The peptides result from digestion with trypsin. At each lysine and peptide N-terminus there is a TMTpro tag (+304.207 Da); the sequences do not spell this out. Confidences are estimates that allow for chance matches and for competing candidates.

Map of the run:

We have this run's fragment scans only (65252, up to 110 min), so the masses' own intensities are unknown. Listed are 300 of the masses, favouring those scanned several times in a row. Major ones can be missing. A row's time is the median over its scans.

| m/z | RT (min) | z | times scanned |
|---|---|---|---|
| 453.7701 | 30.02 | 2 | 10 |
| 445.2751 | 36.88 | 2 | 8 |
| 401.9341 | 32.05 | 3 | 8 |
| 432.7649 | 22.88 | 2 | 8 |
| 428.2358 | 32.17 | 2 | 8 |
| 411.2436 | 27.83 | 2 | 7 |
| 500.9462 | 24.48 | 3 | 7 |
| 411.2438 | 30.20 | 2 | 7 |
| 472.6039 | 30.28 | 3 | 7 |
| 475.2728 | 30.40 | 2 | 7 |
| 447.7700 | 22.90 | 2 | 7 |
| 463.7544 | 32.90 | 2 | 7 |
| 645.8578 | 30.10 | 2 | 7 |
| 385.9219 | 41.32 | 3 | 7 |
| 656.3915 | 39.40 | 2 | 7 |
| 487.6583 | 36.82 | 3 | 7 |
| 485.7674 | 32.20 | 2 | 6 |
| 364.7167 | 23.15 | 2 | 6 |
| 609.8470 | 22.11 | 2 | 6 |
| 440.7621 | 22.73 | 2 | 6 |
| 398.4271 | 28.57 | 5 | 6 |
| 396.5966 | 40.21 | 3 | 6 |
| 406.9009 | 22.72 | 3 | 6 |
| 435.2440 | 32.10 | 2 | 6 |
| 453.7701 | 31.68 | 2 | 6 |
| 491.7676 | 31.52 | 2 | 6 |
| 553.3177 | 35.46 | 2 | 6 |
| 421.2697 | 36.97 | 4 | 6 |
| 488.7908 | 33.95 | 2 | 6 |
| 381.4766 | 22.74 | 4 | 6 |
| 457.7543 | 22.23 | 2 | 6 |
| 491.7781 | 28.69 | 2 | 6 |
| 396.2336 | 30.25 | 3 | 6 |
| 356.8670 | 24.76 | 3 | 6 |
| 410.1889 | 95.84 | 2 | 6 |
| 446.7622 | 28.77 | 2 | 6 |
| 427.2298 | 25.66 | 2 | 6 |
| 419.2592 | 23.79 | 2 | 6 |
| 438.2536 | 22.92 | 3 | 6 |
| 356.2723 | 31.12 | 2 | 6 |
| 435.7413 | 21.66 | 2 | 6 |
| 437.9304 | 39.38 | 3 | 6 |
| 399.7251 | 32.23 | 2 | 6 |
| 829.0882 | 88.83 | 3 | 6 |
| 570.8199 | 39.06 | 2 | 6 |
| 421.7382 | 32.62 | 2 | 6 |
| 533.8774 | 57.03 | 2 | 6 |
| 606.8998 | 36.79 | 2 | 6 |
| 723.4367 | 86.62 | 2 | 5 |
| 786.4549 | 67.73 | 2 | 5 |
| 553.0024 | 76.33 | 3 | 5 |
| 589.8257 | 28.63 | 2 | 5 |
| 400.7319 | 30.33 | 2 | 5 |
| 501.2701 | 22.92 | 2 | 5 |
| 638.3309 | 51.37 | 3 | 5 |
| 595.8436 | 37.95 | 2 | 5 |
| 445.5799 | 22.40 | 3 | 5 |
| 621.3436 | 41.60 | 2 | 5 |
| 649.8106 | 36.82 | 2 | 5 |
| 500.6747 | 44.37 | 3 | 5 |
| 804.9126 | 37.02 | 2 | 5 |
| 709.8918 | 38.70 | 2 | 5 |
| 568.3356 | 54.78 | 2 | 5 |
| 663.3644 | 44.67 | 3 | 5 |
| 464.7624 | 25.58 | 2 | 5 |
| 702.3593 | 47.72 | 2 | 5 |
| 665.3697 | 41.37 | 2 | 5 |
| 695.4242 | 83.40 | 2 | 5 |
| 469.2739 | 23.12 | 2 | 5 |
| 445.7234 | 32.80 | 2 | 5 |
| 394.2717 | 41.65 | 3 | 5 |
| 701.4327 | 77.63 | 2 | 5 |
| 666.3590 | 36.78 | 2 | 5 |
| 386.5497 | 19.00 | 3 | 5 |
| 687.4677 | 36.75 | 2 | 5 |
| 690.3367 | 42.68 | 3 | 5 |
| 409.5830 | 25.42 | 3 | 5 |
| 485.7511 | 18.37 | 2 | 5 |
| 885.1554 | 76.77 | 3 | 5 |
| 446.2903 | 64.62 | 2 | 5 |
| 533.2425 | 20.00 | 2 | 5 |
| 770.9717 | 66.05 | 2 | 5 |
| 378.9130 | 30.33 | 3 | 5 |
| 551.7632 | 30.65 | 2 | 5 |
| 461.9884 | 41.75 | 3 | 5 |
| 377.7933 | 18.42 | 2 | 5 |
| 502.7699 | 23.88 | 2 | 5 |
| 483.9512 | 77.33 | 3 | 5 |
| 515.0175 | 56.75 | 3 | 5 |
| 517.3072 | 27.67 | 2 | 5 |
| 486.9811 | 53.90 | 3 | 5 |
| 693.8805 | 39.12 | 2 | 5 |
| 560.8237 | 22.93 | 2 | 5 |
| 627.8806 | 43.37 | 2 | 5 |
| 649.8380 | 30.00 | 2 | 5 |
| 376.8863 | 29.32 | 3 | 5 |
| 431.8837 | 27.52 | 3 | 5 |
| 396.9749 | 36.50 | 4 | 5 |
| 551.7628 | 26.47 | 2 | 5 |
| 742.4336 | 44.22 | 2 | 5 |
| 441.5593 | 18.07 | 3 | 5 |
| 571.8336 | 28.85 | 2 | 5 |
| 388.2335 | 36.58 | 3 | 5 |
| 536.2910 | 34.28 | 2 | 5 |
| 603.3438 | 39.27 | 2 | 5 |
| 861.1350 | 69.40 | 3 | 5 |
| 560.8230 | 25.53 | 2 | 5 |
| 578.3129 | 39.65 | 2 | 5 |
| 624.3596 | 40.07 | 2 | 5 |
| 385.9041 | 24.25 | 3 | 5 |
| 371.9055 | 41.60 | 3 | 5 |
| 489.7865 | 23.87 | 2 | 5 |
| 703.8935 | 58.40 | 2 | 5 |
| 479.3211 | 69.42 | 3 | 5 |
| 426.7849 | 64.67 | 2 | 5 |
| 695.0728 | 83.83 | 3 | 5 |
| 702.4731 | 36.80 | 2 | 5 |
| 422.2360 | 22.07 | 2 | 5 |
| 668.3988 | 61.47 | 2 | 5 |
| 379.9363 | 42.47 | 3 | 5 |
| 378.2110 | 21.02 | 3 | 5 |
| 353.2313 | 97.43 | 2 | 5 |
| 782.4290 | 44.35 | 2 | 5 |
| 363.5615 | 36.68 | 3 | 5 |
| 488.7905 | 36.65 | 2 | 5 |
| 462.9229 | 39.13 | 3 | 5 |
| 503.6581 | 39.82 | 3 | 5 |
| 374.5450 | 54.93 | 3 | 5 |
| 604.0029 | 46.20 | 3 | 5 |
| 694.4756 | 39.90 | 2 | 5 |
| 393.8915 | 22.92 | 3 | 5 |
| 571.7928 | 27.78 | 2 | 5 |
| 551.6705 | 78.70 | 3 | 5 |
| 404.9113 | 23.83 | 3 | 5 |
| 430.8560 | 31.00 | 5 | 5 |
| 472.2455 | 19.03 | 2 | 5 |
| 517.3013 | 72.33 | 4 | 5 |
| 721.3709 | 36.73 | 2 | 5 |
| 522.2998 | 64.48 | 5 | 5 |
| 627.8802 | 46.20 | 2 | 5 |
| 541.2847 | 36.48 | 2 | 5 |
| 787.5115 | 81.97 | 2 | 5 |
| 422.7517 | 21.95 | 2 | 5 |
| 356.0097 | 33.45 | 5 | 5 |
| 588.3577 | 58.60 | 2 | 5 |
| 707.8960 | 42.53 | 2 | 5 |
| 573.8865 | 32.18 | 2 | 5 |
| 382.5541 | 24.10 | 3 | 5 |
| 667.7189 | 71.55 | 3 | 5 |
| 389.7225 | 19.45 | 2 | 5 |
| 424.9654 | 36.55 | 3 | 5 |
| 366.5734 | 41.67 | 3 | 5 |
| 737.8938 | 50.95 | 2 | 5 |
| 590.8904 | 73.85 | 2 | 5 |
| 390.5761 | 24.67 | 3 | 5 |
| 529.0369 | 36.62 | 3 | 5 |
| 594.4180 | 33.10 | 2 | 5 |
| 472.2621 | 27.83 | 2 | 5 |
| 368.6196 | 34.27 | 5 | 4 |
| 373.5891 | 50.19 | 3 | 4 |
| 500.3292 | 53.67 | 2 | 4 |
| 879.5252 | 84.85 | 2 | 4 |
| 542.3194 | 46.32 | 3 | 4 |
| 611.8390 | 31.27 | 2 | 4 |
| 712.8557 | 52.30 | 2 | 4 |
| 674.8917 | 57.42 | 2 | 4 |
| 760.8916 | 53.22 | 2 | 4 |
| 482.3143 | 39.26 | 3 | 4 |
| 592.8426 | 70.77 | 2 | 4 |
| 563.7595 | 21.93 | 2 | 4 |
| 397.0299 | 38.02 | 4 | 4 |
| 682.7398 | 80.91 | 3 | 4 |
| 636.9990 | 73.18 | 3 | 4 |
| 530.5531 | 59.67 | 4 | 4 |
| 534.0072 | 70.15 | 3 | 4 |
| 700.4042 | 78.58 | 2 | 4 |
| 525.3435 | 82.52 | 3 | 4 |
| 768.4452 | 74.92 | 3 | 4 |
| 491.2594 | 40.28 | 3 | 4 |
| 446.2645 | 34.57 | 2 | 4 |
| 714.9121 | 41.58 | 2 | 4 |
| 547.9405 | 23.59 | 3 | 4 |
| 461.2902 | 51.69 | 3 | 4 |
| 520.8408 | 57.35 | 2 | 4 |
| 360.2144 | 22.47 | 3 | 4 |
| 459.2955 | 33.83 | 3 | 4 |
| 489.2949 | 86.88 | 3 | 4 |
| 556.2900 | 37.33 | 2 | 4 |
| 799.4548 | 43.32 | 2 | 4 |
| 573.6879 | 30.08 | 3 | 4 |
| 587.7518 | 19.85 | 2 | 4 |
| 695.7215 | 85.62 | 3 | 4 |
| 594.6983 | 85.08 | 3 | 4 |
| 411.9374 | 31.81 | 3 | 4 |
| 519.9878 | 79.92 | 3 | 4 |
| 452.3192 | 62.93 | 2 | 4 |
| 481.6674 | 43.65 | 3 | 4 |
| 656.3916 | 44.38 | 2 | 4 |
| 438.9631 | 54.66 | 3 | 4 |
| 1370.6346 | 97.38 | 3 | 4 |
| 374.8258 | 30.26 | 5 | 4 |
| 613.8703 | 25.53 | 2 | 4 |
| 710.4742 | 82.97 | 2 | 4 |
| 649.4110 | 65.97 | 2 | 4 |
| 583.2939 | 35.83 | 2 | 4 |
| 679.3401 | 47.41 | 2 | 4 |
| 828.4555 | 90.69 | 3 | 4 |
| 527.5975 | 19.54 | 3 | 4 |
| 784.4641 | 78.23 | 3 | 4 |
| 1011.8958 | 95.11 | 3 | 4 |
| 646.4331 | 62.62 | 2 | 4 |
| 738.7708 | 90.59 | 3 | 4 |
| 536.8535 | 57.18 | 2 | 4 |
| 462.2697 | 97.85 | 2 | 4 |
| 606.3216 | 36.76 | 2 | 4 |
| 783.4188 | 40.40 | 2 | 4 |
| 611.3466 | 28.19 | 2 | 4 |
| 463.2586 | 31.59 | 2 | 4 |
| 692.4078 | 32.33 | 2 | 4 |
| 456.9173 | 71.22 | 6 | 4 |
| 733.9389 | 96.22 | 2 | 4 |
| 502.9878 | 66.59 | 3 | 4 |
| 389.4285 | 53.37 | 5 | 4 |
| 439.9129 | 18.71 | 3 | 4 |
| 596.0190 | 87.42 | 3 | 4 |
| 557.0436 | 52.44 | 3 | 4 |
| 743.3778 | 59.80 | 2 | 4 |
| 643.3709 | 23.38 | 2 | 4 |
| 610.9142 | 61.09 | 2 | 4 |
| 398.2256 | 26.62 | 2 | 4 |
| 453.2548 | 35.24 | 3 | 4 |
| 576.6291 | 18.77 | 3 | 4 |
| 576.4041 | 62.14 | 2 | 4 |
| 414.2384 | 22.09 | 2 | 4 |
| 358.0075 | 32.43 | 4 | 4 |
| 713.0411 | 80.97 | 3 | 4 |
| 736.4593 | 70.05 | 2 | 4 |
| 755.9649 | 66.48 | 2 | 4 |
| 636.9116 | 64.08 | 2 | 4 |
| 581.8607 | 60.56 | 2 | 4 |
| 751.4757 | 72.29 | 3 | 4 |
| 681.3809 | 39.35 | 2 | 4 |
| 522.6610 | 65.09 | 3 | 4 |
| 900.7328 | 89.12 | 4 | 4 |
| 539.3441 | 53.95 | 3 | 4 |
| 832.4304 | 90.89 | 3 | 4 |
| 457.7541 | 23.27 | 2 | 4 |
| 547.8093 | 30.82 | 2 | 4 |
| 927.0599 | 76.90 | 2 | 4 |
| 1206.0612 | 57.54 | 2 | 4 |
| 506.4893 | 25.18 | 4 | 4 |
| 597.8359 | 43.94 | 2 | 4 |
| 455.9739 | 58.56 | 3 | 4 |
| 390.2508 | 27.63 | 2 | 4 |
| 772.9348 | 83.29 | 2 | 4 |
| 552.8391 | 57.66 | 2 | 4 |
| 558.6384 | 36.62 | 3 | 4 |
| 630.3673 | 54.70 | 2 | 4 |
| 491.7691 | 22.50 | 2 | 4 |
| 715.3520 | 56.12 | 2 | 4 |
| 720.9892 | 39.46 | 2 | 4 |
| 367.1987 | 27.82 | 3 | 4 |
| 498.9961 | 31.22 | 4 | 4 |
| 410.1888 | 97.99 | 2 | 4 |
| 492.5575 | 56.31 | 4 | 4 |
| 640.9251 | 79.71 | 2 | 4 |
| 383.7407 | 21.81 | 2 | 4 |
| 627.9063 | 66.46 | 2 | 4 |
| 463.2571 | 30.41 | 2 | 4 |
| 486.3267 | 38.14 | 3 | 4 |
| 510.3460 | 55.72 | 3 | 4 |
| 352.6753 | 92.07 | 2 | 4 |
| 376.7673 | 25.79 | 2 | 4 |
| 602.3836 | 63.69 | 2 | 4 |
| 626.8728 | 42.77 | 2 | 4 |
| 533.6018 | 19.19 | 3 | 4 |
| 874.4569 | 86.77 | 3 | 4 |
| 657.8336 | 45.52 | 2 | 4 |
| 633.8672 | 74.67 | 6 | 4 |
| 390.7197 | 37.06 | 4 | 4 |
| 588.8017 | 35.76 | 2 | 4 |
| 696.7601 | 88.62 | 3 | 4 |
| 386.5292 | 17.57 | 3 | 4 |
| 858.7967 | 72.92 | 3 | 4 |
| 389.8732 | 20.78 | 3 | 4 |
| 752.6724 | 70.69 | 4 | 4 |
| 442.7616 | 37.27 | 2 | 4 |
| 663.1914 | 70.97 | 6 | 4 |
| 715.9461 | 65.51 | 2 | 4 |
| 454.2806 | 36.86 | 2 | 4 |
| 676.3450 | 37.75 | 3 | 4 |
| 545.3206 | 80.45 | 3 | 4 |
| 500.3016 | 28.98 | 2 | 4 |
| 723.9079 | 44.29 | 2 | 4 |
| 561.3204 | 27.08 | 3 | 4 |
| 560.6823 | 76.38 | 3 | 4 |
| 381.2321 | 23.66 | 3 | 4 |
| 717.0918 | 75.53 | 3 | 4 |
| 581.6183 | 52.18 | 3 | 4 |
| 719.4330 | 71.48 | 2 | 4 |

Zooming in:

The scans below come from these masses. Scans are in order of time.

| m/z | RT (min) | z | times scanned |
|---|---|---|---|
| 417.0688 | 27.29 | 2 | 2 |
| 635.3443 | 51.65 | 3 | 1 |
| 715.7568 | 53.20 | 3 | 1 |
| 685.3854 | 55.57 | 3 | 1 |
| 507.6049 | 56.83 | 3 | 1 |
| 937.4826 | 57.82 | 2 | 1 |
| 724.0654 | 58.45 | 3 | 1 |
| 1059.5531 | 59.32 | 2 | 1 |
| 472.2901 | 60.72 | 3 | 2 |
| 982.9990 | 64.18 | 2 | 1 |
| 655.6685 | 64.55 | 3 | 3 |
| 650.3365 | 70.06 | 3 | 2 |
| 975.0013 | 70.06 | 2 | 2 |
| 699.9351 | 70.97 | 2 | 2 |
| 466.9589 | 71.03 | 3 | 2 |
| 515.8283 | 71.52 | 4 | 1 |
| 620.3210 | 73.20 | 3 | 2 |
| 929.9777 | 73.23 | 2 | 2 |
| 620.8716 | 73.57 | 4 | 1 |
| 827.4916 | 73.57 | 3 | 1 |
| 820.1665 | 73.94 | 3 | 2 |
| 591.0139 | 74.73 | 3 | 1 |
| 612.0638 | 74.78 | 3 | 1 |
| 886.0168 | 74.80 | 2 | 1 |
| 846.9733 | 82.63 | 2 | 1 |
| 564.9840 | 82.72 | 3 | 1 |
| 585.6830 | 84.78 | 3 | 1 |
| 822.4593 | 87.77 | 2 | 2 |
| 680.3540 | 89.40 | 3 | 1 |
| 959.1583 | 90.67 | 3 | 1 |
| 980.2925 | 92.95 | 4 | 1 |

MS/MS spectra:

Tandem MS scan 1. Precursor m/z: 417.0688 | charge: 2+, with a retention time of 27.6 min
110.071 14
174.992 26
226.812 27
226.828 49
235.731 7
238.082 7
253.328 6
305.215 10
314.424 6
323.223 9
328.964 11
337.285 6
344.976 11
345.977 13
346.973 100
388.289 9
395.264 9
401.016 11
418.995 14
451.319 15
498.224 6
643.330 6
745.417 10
Likeliest peptide: no peptide assigned

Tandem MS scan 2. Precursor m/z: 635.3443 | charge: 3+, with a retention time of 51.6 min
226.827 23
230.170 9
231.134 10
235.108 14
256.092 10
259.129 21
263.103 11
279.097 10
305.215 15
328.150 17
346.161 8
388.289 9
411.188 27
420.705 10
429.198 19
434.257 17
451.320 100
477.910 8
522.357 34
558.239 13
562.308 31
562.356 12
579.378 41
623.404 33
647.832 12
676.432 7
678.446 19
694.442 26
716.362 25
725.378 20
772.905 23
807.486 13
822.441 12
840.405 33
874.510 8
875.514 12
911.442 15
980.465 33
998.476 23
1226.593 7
Likeliest peptide: EQYDASVEVQK (prob. 0.99)
Peak assignments: 279.097 (int YD) | 305.215 (tag ion) | 434.257 (b1) | 451.320 (y1) | 562.356 (y2-17) | 579.378 (y2) | 678.446 (y3) | 725.378 (b3) | 807.486 (y4) | 840.405 (b4) | 911.442 (b5) | 980.465 (b6-18) | 998.476 (b6) | 1226.593 (b8)

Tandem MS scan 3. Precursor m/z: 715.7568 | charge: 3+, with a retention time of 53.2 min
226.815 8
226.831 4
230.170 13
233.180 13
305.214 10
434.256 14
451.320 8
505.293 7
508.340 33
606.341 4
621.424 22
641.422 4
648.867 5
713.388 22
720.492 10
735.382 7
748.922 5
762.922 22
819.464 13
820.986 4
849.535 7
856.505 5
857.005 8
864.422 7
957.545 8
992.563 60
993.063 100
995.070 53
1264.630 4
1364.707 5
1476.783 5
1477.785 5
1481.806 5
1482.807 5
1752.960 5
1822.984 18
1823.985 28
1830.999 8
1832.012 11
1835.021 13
Likeliest peptide: EATEEKEVIGK (prob. 0.99)
Peak assignments: 305.214 (tag ion) | 434.256 (b1) | 451.320 (y1) | 505.293 (b2) | 508.340 (y2) | 606.341 (b3) | 621.424 (y3) | 641.422 (y6(2+)) | 648.867 (b6(2+)) | 713.388 (b7(2+)) | 720.492 (y4) | 735.382 (b4) | 762.922 (b8(2+)) | 819.464 (b9(2+)) | 820.986 (y9(2+)) | 849.535 (y5) | 856.505 (y10(2+)) | 857.005 (y10(2+) isotope) | 864.422 (b5)

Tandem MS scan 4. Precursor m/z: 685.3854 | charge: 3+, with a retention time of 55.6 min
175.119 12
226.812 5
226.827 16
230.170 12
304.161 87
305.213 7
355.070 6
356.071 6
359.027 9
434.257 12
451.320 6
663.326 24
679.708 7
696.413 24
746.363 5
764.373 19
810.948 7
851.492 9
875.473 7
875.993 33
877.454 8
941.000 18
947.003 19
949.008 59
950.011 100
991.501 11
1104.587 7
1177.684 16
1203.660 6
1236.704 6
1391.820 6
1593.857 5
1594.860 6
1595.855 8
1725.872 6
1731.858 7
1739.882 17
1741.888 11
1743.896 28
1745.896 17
Likeliest peptide: ENDTINLVKDER (prob. 0.99)
Peak assignments: 175.119 (y1) | 304.161 (y2) | 305.213 (tag ion) | 434.257 (b1) | 663.326 (b3) | 679.708 (prec-17(3+)) | 696.413 (y9(2+)) | 746.363 (b4-18) | 764.373 (b4) | 810.948 (y11(2+)) | 851.492 (y4) | 875.993 (b10(2+)) | 877.454 (b5) | 991.501 (b6) | 1104.587 (b7) | 1177.684 (y7) | 1203.660 (b8) | 1391.820 (y9)

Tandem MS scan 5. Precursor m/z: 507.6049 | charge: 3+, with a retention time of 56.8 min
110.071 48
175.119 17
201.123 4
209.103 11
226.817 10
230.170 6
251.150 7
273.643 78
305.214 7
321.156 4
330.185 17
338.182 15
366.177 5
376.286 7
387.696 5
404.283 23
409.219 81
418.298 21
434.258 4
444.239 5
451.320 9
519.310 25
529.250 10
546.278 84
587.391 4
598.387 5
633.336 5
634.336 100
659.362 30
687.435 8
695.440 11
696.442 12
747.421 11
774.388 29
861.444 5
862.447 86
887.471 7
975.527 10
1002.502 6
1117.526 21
Likeliest peptide: VDDLDIHAYR (prob. 0.99)
Peak assignments: 110.071 (imm(H)) | 175.119 (y1) | 209.103 (int HA) | 251.150 (int IH) | 273.643 (y4(2+)) | 305.214 (tag ion) | 321.156 (y2-17) | 330.185 (y5(2+)) | 338.182 (y2) | 366.177 (int DIH) | 376.286 (a1) | 387.696 (y6(2+)) | 404.283 (b1) | 409.219 (y3) | 444.239 (y7(2+)) | 519.310 (b2) | 529.250 (y4-17) | 546.278 (y4) | 634.336 (b3) | 659.362 (y5) | 747.421 (b4) | 774.388 (y6) | 862.447 (b5) | 887.471 (y7) | 975.527 (b6) | 1002.502 (y8) | 1117.526 (y9)

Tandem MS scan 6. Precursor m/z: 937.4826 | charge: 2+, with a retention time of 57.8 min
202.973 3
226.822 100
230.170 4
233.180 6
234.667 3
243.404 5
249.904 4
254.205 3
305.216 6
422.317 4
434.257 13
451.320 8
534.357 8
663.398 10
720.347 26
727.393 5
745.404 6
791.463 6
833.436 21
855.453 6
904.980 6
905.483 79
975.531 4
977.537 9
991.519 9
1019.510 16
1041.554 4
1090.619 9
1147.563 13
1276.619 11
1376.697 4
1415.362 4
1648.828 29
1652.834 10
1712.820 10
Likeliest peptide: EGNDLWQEM[+15.9949]K (prob. 0.99)
Peak assignments: 305.216 (tag ion) | 434.257 (b1) | 451.320 (y1) | 534.357 (y2-64) | 663.398 (y3-64) | 720.347 (b4) | 727.393 (y3) | 833.436 (b5) | 855.453 (y4) | 905.483 (prec-64(2+)) | 977.537 (y5-64) | 991.519 (a6) | 1019.510 (b6) | 1041.554 (y5) | 1090.619 (y6-64) | 1147.563 (b7) | 1276.619 (b8)

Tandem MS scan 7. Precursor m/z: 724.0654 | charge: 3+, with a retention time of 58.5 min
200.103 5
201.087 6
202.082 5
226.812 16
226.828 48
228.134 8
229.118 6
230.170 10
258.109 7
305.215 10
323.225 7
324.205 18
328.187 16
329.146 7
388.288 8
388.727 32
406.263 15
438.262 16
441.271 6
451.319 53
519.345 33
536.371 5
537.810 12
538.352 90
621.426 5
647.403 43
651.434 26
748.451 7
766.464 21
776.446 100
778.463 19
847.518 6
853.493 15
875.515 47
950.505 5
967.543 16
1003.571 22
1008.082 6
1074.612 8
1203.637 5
Likeliest peptide: TLQEVQAENSDLSK (prob. 0.99)
Peak assignments: 200.103 (int QA) | 201.087 (int AE) | 202.082 (int NS) | 228.134 (int VQ) | 229.118 (int EV) | 258.109 (int QE) | 305.215 (tag ion) | 329.146 (int QAE) | 406.263 (b1) | 451.319 (y1) | 519.345 (b2) | 538.352 (y2) | 647.403 (b3) | 651.434 (y3) | 748.451 (y4-18) | 766.464 (y4) | 776.446 (b4) | 847.518 (a5) | 853.493 (y5) | 875.515 (b5) | 950.505 (y6-17) | 967.543 (y6) | 1003.571 (b6) | 1074.612 (b7)

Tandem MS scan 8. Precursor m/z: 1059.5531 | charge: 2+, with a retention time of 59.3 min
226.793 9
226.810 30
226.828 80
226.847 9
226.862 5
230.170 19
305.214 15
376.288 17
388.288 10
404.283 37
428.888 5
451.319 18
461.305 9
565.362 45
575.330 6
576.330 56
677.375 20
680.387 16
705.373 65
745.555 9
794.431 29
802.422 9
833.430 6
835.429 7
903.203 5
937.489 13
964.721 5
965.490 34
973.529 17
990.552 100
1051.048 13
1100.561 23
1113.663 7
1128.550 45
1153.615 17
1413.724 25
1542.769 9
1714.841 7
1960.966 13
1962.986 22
Likeliest peptide: VGDEPYYPVNDNK (prob. 0.99)
Peak assignments: 305.214 (tag ion) | 376.288 (a1) | 404.283 (b1) | 451.319 (y1) | 461.305 (b2) | 565.362 (y2) | 576.330 (b3) | 677.375 (a4) | 680.387 (y3) | 705.373 (b4) | 794.431 (y4) | 802.422 (b5) | 937.489 (a6) | 965.490 (b6) | 973.529 (y6-17) | 990.552 (y6) | 1100.561 (a7) | 1128.550 (b7) | 1153.615 (y7) | 1413.724 (y9) | 1542.769 (y10)

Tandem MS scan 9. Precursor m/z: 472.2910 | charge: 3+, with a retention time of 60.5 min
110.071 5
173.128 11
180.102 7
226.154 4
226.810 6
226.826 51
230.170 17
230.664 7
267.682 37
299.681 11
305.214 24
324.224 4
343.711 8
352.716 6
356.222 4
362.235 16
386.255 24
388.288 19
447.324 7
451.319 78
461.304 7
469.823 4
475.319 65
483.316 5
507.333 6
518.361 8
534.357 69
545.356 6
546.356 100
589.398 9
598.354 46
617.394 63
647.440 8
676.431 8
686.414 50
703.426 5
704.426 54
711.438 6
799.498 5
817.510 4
Likeliest peptide: GLAASLM[+15.9949]K (prob. 0.99)
Peak assignments: 267.682 (y2-64(2+)) | 299.681 (y2(2+)) | 305.214 (tag ion) | 324.224 (y3-64(2+)) | 356.222 (y3(2+)) | 362.235 (b1) | 447.324 (a2) | 451.319 (y1) | 475.319 (b2) | 518.361 (a3) | 534.357 (y2-64) | 546.356 (b3) | 589.398 (a4) | 598.354 (y2) | 617.394 (b4) | 647.440 (y3-64) | 676.431 (a5) | 686.414 (b5-18) | 704.426 (b5) | 711.438 (y3) | 799.498 (b6-18) | 817.510 (b6)

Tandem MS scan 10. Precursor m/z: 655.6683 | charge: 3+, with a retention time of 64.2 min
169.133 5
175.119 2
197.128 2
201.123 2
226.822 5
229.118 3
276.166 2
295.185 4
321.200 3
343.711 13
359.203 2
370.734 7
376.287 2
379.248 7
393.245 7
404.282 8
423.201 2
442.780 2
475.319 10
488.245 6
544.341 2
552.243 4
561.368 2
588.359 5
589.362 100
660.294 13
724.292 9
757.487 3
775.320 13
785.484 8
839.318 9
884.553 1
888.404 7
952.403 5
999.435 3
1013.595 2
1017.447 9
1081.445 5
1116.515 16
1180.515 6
Likeliest peptide: VANPVVELDGDEM[+15.9949]TR (prob. 0.99)
Peak assignments: 169.133 (int PV-28) | 175.119 (y1) | 197.128 (int PV) | 201.123 (int VE-28) | 229.118 (int VE) | 276.166 (y2) | 359.203 (y3-64) | 376.287 (a1) | 404.282 (b1) | 423.201 (y3) | 475.319 (b2) | 488.245 (y4-64) | 552.243 (y4) | 561.368 (a3) | 589.362 (b3) | 660.294 (y6-64) | 724.292 (y6) | 757.487 (a5) | 775.320 (y7-64) | 785.484 (b5) | 839.318 (y7) | 884.553 (b6) | 888.404 (y8-64) | 952.403 (y8) | 1013.595 (b7) | 1017.447 (y9-64) | 1081.445 (y9) | 1116.515 (y10-64) | 1180.515 (y10)

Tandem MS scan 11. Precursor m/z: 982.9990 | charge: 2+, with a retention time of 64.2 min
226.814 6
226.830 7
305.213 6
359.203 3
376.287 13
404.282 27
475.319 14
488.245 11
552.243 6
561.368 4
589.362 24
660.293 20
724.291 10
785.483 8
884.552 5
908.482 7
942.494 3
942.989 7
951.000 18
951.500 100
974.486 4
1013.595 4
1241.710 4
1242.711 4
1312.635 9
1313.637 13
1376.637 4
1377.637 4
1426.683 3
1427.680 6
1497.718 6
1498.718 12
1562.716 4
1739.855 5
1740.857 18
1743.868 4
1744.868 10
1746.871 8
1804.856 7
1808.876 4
Same neutral mass as scan 10, at another charge and at about the same time. Recurring here: that scan's b1, b2, b3, b5, b6, b7, y4 and y6.
Likeliest peptide: VANPVVELDGDEM[+15.9949]TR (prob. 0.99)
Peak assignments: 305.213 (tag ion) | 359.203 (y3-64) | 376.287 (a1) | 404.282 (b1) | 475.319 (b2) | 488.245 (y4-64) | 552.243 (y4) | 561.368 (a3) | 589.362 (b3) | 660.293 (y6-64) | 724.291 (y6) | 785.483 (b5) | 884.552 (b6) | 951.000 (prec-64(2+)) | 974.486 (prec-17(2+)) | 1013.595 (b7) | 1241.710 (b9) | 1242.711 (b9 isotope) | 1312.635 (y12-64) | 1313.637 (y12-64 isotope) | 1376.637 (y12) | 1377.637 (y12 isotope) | 1426.683 (y13-64) | 1497.718 (y14-64)

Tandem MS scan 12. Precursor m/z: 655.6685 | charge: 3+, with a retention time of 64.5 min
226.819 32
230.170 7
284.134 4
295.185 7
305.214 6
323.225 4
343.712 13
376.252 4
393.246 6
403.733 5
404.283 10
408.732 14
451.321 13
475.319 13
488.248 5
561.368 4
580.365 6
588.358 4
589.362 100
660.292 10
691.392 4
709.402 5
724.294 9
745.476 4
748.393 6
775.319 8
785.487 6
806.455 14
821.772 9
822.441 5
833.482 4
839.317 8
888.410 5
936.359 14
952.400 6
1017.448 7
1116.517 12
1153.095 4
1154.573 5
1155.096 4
The same neutral mass as scan 11, in a different charge state and at about the same time. Shared peaks include scan 11's b1, b2, b3, b5 and y6.
Likeliest peptide: VANPVVELDGDEM[+15.9949]TR (prob. 0.99)
Peak assignments: 305.214 (tag ion) | 404.283 (b1) | 475.319 (b2) | 488.248 (y4-64) | 561.368 (a3) | 589.362 (b3) | 660.292 (y6-64) | 724.294 (y6) | 775.319 (y7-64) | 785.487 (b5) | 839.317 (y7) | 888.410 (y8-64) | 952.400 (y8) | 1017.448 (y9-64) | 1116.517 (y10-64)

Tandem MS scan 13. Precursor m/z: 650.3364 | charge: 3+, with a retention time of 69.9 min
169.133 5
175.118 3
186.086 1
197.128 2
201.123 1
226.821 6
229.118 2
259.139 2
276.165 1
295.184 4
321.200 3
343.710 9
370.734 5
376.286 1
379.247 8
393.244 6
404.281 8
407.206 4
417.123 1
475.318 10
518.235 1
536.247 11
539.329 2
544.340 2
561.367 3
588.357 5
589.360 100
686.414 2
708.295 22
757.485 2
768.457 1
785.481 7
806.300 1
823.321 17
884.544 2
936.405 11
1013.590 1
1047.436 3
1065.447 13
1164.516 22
Compared with scan 10, this peptide measures about 16.00 Da lighter. Shared peaks include that scan's b1, b2, b3, b5, b6, b7, y1 and y2. Moved by the same mass: scan 10's y3 to 407.206, y4 to 536.247, y6 to 708.295, y7 to 823.321, y8 to 936.405.
Likeliest peptide: VANPVVELDGDEMTR (prob. 0.99)
Peak assignments: 169.133 (int PV-28) | 175.118 (y1) | 186.086 (int AN) | 197.128 (int PV) | 201.123 (int VE-28) | 229.118 (int VE) | 259.139 (y2-17) | 276.165 (y2) | 376.286 (a1) | 404.281 (b1) | 407.206 (y3) | 417.123 (int DGDE) | 475.318 (b2) | 518.235 (y4-18) | 536.247 (y4) | 561.367 (a3) | 589.360 (b3) | 686.414 (b4) | 708.295 (y6) | 757.485 (a5) | 768.457 (b5-17) | 785.481 (b5) | 806.300 (y7-17) | 823.321 (y7) | 884.544 (b6) | 936.405 (y8) | 1013.590 (b7) | 1047.436 (y9-18) | 1065.447 (y9) | 1164.516 (y10)

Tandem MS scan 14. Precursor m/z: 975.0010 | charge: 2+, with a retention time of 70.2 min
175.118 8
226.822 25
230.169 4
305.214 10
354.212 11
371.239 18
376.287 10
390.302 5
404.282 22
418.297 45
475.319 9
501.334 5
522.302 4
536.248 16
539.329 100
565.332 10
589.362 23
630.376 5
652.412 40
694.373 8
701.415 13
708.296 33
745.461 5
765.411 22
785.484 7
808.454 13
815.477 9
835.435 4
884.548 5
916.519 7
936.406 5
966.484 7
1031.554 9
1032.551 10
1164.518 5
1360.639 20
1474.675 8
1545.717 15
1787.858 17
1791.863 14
Same neutral mass as scan 13, at another charge and at about the same time. The peaks in common include that scan's b3, b5, b6, y1, y4, y6, y8 and y10.
Likeliest peptide: VANPVVELDGDEMTR (prob. 0.99)
Peak assignments: 175.118 (y1) | 305.214 (tag ion) | 376.287 (a1) | 404.282 (b1) | 475.319 (b2) | 536.248 (y4) | 589.362 (b3) | 708.296 (y6) | 785.484 (b5) | 884.548 (b6) | 936.406 (y8) | 966.484 (prec-17(2+)) | 1164.518 (y10) | 1360.639 (y12) | 1474.675 (y13) | 1545.717 (y14)

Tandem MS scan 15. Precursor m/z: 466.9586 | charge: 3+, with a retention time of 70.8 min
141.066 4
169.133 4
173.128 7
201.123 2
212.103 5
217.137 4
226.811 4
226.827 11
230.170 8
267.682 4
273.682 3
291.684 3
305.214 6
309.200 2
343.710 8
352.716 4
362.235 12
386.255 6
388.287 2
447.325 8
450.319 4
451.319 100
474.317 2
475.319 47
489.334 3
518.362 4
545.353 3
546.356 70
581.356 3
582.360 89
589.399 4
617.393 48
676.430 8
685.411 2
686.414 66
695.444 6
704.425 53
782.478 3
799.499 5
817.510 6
Against scan 9, the neutral mass is about 16.00 Da lighter. The peaks in common include that scan's b1, b2, b3, b4, b5, b6 and y1. Shifted by that mass, divided by the ion's charge: scan 9's y2 to 582.360, y2(2+) to 291.684, y3 to 695.444.
Likeliest peptide: GLAASLMK (prob. 0.99)
Peak assignments: 173.128 (int SL-28) | 201.123 (int SL) | 291.684 (y2(2+)) | 305.214 (tag ion) | 362.235 (b1) | 447.325 (a2) | 451.319 (y1) | 475.319 (b2) | 518.362 (a3) | 546.356 (b3) | 582.360 (y2) | 589.399 (a4) | 617.393 (b4) | 676.430 (a5) | 686.414 (b5-18) | 695.444 (y3) | 704.425 (b5) | 782.478 (y4) | 799.499 (b6-18) | 817.510 (b6)

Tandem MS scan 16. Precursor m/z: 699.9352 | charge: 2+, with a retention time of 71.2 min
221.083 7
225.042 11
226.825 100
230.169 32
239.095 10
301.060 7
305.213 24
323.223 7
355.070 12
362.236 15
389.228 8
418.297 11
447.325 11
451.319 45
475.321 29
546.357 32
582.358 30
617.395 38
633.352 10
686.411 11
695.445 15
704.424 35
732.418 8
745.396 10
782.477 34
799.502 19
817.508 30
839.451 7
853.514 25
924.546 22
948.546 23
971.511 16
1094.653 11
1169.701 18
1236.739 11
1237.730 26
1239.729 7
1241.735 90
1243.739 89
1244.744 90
Same neutral mass as scan 15, in a different charge state and at about the same time. The peaks in common include that scan's b3, b4, b5, b6, y1, y2, y3 and y4.
Likeliest peptide: GLAASLMK (prob. 0.99)
Peak assignments: 305.213 (tag ion) | 362.236 (b1) | 447.325 (a2) | 451.319 (y1) | 475.321 (b2) | 546.357 (b3) | 582.358 (y2) | 617.395 (b4) | 686.411 (b5-18) | 695.445 (y3) | 704.424 (b5) | 782.477 (y4) | 799.502 (b6-18) | 817.508 (b6) | 853.514 (y5) | 924.546 (y6) | 948.546 (b7)

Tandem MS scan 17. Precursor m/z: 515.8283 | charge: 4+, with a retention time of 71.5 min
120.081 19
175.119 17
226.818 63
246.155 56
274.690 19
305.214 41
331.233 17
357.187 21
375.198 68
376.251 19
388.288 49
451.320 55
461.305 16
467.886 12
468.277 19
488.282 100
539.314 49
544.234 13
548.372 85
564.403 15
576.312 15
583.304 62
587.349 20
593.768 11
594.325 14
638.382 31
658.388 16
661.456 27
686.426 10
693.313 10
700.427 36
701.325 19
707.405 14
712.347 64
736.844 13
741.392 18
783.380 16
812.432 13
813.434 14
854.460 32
Likeliest peptide: AYVSELKLPK (prob. 0.99)
Peak assignments: 274.690 (y2(2+)) | 305.214 (tag ion) | 331.233 (y3(2+)) | 376.251 (b1) | 451.320 (y1) | 539.314 (b2) | 548.372 (y2) | 638.382 (b3) | 661.456 (y3) | 700.427 (b7(2+)) | 707.405 (b4-18) | 854.460 (b5)

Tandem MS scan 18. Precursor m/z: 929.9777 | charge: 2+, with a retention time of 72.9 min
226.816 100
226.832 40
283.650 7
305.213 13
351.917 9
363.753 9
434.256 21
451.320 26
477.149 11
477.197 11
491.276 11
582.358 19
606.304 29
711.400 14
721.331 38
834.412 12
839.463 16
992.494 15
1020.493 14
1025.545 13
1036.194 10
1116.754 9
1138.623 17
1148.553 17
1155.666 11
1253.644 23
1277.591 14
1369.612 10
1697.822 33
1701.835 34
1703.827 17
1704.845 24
Likeliest peptide: EGN[+0.9840]DLWQEMK (prob. 0.99)
Peak assignments: 305.213 (tag ion) | 434.256 (b1) | 451.320 (y1) | 491.276 (b2) | 582.358 (y2) | 606.304 (b3) | 711.400 (y3) | 721.331 (b4) | 834.412 (b5) | 839.463 (y4) | 992.494 (a6) | 1020.493 (b6) | 1025.545 (y5) | 1138.623 (y6) | 1148.553 (b7) | 1253.644 (y7) | 1277.591 (b8)

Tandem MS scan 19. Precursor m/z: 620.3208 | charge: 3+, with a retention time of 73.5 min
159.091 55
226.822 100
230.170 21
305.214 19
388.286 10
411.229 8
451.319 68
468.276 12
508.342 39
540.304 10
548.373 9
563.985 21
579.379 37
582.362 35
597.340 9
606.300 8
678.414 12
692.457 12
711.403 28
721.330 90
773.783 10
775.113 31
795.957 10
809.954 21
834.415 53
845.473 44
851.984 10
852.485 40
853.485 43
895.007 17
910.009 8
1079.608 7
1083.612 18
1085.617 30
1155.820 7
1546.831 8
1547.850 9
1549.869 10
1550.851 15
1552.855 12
The same neutral mass as scan 18, in a different charge state. Shared peaks include that scan's b3, b4, b5, y1, y2 and y3.
Likeliest peptide: EGN[+0.9840]DLWQEMK (prob. 0.95)
Peak assignments: 159.091 (imm(W)) | 305.214 (tag ion) | 411.229 (y4-18(2+)) | 451.319 (y1) | 582.362 (y2) | 606.300 (b3) | 711.403 (y3) | 721.330 (b4) | 834.415 (b5)

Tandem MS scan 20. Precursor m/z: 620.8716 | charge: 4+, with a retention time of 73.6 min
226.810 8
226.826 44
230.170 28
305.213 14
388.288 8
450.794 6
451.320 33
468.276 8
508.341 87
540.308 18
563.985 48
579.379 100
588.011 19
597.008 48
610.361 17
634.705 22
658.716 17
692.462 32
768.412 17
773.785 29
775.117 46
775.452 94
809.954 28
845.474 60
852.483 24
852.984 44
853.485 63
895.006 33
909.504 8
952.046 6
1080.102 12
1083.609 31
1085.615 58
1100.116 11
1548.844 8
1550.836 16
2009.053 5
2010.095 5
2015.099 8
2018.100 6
Likeliest peptide: YKQEQTPLAVIAGK, carrying a sodium ion in place of a proton (+21.982 Da) at an undetermined site (prob. 0.90)
Peak assignments: 305.213 (tag ion) | 450.794 (b2(2+)) | 451.320 (y1) | 468.276 (b1) | 508.341 (y2) | 579.379 (y3) | 692.462 (y4) | 809.954 (b8(2+)) | 845.474 (b9(2+)) | 895.006 (b10(2+))

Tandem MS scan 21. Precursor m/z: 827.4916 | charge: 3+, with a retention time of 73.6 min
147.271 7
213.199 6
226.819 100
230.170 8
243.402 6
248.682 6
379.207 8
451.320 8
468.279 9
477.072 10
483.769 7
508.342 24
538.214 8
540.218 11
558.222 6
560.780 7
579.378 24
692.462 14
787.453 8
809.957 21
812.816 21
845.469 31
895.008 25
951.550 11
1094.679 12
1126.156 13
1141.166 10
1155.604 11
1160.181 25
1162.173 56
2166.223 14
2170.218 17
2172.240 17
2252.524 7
The same neutral mass as scan 20, in a different charge state and at about the same time. Recurring here: scan 20's b1, b8(2+), b9(2+), b10(2+), y1, y2, y3 and y4.
Likeliest peptide: YKQEQTPLAVIAGK, carrying a sodium ion in place of a proton (+21.982 Da) at an undetermined site (prob. 0.90)
Peak assignments: 451.320 (y1) | 468.279 (b1) | 508.342 (y2) | 579.378 (y3) | 692.462 (y4) | 809.957 (b8(2+)) | 845.469 (b9(2+)) | 895.008 (b10(2+)) | 951.550 (b11(2+))

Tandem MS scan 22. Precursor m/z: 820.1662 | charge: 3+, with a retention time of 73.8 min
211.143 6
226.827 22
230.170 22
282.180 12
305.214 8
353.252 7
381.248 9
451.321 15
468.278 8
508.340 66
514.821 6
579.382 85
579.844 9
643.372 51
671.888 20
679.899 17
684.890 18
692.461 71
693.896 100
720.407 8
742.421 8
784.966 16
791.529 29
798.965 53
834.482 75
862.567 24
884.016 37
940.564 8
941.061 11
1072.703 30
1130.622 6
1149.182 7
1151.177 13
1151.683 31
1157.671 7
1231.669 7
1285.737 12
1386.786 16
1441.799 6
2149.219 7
Against scan 21, the neutral mass is about 21.98 Da lighter. Shared peaks include scan 21's b1, y1, y2, y3 and y4. Moved by the same mass, divided by the ion's charge: scan 21's b8(2+) to 798.965, b9(2+) to 834.482, b10(2+) to 884.016, b11(2+) to 940.564.
Likeliest peptide: YKQEQTPLAVIAGK (prob. 0.99)
Peak assignments: 211.143 (int PL) | 282.180 (int PLA) | 305.214 (tag ion) | 381.248 (int PLAV) | 451.321 (y1) | 468.278 (b1) | 508.340 (y2) | 514.821 (b3(2+)) | 579.382 (y3) | 643.372 (b5(2+)) | 684.890 (b6-18(2+)) | 692.461 (y4) | 693.896 (b6(2+)) | 742.421 (b7(2+)) | 791.529 (y5) | 798.965 (b8(2+)) | 834.482 (b9(2+)) | 862.567 (y6) | 884.016 (b10(2+)) | 940.564 (b11(2+)) | 941.061 (b11(2+) isotope) | 1072.703 (y8) | 1157.671 (b4) | 1285.737 (b5) | 1386.786 (b6)

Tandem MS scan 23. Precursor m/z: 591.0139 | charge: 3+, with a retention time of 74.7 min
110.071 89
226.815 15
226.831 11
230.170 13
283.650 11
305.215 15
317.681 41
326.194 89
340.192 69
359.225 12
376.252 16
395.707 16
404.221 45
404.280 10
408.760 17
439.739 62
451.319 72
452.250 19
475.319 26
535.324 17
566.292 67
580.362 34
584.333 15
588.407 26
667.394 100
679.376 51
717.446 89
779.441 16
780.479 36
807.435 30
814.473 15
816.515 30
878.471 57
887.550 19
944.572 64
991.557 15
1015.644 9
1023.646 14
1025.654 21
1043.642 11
Likeliest peptide: M[+15.9949]NIQALLSEK (prob. 0.99)
Peak assignments: 305.215 (tag ion) | 451.319 (y1) | 452.250 (b1) | 566.292 (b2) | 580.362 (y2) | 667.394 (y3) | 679.376 (b3) | 779.441 (a4) | 780.479 (y4) | 807.435 (b4) | 814.473 (b5-64) | 878.471 (b5) | 991.557 (b6)

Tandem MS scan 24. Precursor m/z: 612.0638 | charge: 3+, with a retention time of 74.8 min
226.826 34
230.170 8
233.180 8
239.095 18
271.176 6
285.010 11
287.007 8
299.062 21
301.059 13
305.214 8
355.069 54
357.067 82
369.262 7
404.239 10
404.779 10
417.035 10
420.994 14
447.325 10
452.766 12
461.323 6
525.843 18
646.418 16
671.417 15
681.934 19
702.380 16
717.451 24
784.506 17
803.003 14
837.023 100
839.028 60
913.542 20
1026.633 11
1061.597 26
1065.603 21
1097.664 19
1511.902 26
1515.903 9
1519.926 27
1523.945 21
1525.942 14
Likeliest peptide: KAIEIGAAALIR (prob. 0.99)
Peak assignments: 271.176 (y2-17) | 305.214 (tag ion) | 369.262 (b1(2+)) | 404.779 (b2(2+)) | 461.323 (b3(2+)) | 525.843 (b4(2+)) | 646.418 (b7(2+)) | 671.417 (y7) | 681.934 (b8(2+)) | 717.451 (b9(2+)) | 784.506 (y8) | 913.542 (y9) | 1026.633 (y10) | 1097.664 (y11)

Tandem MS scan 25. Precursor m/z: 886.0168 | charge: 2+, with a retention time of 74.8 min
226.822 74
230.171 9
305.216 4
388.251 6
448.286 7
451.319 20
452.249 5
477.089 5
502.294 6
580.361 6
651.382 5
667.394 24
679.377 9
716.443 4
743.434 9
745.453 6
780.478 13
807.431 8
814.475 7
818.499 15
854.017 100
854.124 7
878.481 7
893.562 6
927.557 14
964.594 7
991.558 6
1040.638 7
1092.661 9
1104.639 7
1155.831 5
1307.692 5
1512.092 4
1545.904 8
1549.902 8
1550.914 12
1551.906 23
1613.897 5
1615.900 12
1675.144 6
Same neutral mass as scan 23, in a different charge state and at about the same time. Recurring here: that scan's b1, b3, b4, b6, y1, y2, y3 and y4.
Likeliest peptide: M[+15.9949]NIQALLSEK (prob. 0.99)
Peak assignments: 305.216 (tag ion) | 451.319 (y1) | 452.249 (b1) | 502.294 (b2-64) | 580.361 (y2) | 651.382 (a3) | 667.394 (y3) | 679.377 (b3) | 743.434 (b4-64) | 780.478 (y4) | 807.431 (b4) | 814.475 (b5-64) | 854.017 (prec-64(2+)) | 893.562 (y5) | 927.557 (b6-64) | 964.594 (y6) | 991.558 (b6) | 1040.638 (b7-64) | 1092.661 (y7) | 1104.639 (b7)

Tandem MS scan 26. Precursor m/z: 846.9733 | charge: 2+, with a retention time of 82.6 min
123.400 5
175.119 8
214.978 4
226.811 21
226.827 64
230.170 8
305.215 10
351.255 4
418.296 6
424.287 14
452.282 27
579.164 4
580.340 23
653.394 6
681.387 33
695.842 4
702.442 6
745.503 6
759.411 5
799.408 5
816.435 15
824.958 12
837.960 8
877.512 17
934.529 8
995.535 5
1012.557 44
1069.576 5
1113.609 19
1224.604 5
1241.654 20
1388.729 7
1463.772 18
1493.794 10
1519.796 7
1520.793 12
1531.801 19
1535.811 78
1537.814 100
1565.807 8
Likeliest peptide: FQTPVGPWSLTR (prob. 0.99)
Peak assignments: 175.119 (y1) | 305.215 (tag ion) | 424.287 (a1) | 452.282 (b1) | 580.340 (b2) | 653.394 (a3) | 681.387 (b3) | 759.411 (y6) | 799.408 (y7-17) | 816.435 (y7) | 837.960 (prec-18(2+)) | 877.512 (b5) | 934.529 (b6) | 995.535 (y9-17) | 1012.557 (y9) | 1113.609 (y10) | 1241.654 (y11)

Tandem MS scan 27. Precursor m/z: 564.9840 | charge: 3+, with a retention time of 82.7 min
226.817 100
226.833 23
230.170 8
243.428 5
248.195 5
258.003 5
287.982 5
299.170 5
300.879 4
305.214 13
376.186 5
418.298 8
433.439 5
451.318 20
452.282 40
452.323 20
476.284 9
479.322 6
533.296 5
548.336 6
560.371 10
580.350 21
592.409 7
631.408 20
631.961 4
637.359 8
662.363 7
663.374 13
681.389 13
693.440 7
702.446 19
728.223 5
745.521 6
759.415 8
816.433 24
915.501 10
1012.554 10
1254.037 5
Same neutral mass as scan 26, at another charge and at about the same time. The peaks in common include that scan's b1, b2, b3, y6, y7 and y9.
Likeliest peptide: FQTPVGPWSLTR (prob. 0.99)
Peak assignments: 305.214 (tag ion) | 452.282 (b1) | 476.284 (y4) | 580.350 (b2) | 662.363 (y5) | 663.374 (b3-18) | 681.389 (b3) | 759.415 (y6) | 816.433 (y7) | 915.501 (y8) | 1012.554 (y9)

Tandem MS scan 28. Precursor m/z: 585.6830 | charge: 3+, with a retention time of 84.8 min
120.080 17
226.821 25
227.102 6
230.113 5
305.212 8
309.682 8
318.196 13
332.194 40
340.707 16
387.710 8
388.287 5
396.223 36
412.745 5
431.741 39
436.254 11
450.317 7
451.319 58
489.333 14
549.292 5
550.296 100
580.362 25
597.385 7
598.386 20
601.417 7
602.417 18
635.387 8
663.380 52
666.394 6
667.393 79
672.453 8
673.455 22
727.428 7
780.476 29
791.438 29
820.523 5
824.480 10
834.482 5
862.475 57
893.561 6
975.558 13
Compared with scan 25, the neutral mass is about 15.99 Da lighter. Recurring here: that scan's y1, y2, y3, y4 and y5. Moved by the same mass: that scan's b1 to 436.254, b3 to 663.380, b4 to 791.438, b6 to 975.558.
Likeliest peptide: MNIQALLSEK (prob. 0.99)
Peak assignments: 305.212 (tag ion) | 436.254 (b1) | 451.319 (y1) | 550.296 (b2) | 580.362 (y2) | 635.387 (a3) | 663.380 (b3) | 667.393 (y3) | 780.476 (y4) | 791.438 (b4) | 834.482 (a5) | 862.475 (b5) | 893.561 (y5) | 975.558 (b6)

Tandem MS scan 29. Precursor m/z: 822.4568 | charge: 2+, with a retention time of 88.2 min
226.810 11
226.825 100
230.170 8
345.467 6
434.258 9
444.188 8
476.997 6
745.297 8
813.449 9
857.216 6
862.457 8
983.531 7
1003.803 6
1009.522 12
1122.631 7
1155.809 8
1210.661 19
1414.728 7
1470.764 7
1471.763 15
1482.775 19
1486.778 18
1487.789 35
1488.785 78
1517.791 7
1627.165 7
Likeliest peptide: ENLGSGFISLFR (prob. 0.90)
Peak assignments: 434.258 (b1) | 813.449 (prec-18(2+)) | 862.457 (b6) | 983.531 (y9) | 1009.522 (b7) | 1210.661 (y11)

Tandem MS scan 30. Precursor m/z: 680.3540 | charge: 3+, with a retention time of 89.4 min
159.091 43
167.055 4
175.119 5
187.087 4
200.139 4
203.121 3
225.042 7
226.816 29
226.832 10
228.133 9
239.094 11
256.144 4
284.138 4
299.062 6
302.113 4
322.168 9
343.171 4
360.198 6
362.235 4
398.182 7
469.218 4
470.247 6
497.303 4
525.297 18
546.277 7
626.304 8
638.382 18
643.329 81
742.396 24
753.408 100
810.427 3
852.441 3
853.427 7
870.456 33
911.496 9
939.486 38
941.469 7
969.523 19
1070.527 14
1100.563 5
Likeliest peptide: GYIDWMVQVPWNAR (prob. 0.99)
Peak assignments: 159.091 (imm(W)) | 175.119 (y1) | 200.139 (int VQ-28) | 228.133 (int VQ) | 256.144 (int PW-28) | 284.138 (int PW) | 302.113 (int DW) | 322.168 (y5(2+)) | 343.171 (y3-17) | 360.198 (y3) | 362.235 (b1) | 398.182 (int PWN) | 469.218 (int PWNA) | 497.303 (a2) | 525.297 (b2) | 546.277 (y4) | 626.304 (y5-17) | 638.382 (b3) | 643.329 (y5) | 742.396 (y6) | 753.408 (b4) | 853.427 (y7-17) | 870.456 (y7) | 911.496 (a5) | 939.486 (b5) | 969.523 (y8) | 1070.527 (b6) | 1100.563 (y9)

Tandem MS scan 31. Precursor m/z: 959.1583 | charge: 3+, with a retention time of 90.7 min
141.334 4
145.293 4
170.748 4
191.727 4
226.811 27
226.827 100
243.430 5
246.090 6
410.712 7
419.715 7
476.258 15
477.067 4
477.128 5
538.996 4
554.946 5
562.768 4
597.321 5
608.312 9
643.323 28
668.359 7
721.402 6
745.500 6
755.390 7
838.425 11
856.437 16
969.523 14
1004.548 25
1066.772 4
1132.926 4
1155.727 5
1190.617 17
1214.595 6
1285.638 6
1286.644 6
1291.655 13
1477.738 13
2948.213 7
Likeliest peptide: EYASTIMNAIWTGEPSVIYGNVR (prob. 0.99)
Peak assignments: 597.321 (b2) | 608.312 (y5) | 668.359 (b3) | 721.402 (y6) | 755.390 (b4) | 838.425 (b5-18) | 856.437 (b5) | 969.523 (b6) | 1004.548 (y9) | 1190.617 (y11) | 1214.595 (b8) | 1285.638 (b9) | 1286.644 (b9 isotope) | 1291.655 (y12) | 1477.738 (y13)

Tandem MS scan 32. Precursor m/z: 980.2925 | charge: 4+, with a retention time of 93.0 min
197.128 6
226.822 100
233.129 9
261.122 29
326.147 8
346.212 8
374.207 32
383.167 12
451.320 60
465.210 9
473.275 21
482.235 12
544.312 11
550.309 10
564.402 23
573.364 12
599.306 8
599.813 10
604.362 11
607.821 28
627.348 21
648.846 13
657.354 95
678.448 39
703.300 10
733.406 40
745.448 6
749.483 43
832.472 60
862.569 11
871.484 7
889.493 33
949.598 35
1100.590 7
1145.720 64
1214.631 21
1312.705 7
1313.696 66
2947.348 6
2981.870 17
Likeliest peptide: GIEEVGPNNVPYIVATITSNSAGGQPVSLANLK (prob. 0.90)
Peak assignments: 197.128 (int VP) | 233.129 (int PY-28) | 261.122 (int PY) | 326.147 (int PNN) | 374.207 (int PYI) | 383.167 (int GPNN) | 451.320 (y1) | 473.275 (int VPYI) | 544.312 (int PYIVA) | 564.402 (y2) | 573.364 (y8(2+)) | 604.362 (b3) | 678.448 (y3) | 733.406 (b4) | 749.483 (y4) | 832.472 (b5) | 862.569 (y5) | 871.484 (b6-18) | 889.493 (b6) | 949.598 (y6) | 1100.590 (b8) | 1145.720 (y8) | 1214.631 (b9) | 1313.696 (b10)

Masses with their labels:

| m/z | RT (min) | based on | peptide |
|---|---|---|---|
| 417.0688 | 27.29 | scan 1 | no label |
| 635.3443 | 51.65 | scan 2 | EQYDASVEVQK |
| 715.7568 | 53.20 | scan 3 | EATEEKEVIGK |
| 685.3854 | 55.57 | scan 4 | ENDTINLVKDER |
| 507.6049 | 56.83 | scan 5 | VDDLDIHAYR |
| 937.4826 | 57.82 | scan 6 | EGNDLWQEM[+15.9949]K |
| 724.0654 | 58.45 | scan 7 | TLQEVQAENSDLSK |
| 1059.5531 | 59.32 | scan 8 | VGDEPYYPVNDNK |
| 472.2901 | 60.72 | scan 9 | GLAASLM[+15.9949]K |
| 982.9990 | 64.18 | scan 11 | VANPVVELDGDEM[+15.9949]TR |
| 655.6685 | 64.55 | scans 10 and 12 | VANPVVELDGDEM[+15.9949]TR |
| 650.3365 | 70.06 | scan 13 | VANPVVELDGDEMTR |
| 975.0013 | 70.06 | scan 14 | VANPVVELDGDEMTR |
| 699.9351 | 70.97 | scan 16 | GLAASLMK |
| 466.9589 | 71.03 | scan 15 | GLAASLMK |
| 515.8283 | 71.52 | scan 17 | AYVSELKLPK |
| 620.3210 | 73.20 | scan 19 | EGN[+0.9840]DLWQEMK |
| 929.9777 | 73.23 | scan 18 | EGN[+0.9840]DLWQEMK |
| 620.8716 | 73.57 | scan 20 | YKQEQTPLAVIAGK and a sodium ion in place of a proton (+21.982 Da), position not fixed by the fragments |
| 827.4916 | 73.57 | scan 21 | YKQEQTPLAVIAGK with a sodium ion in place of a proton (+21.982 Da) (unlocalised) |
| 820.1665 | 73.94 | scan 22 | YKQEQTPLAVIAGK |
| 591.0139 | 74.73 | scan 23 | M[+15.9949]NIQALLSEK |
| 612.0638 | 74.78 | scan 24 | KAIEIGAAALIR |
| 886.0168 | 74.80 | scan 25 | M[+15.9949]NIQALLSEK |
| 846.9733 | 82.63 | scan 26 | FQTPVGPWSLTR |
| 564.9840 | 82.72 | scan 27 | FQTPVGPWSLTR |
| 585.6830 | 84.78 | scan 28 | MNIQALLSEK |
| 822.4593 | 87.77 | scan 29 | ENLGSGFISLFR |
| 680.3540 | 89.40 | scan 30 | GYIDWMVQVPWNAR |
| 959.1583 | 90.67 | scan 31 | EYASTIMNAIWTGEPSVIYGNVR |
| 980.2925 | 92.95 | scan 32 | GIEEVGPNNVPYIVATITSNSAGGQPVSLANLK |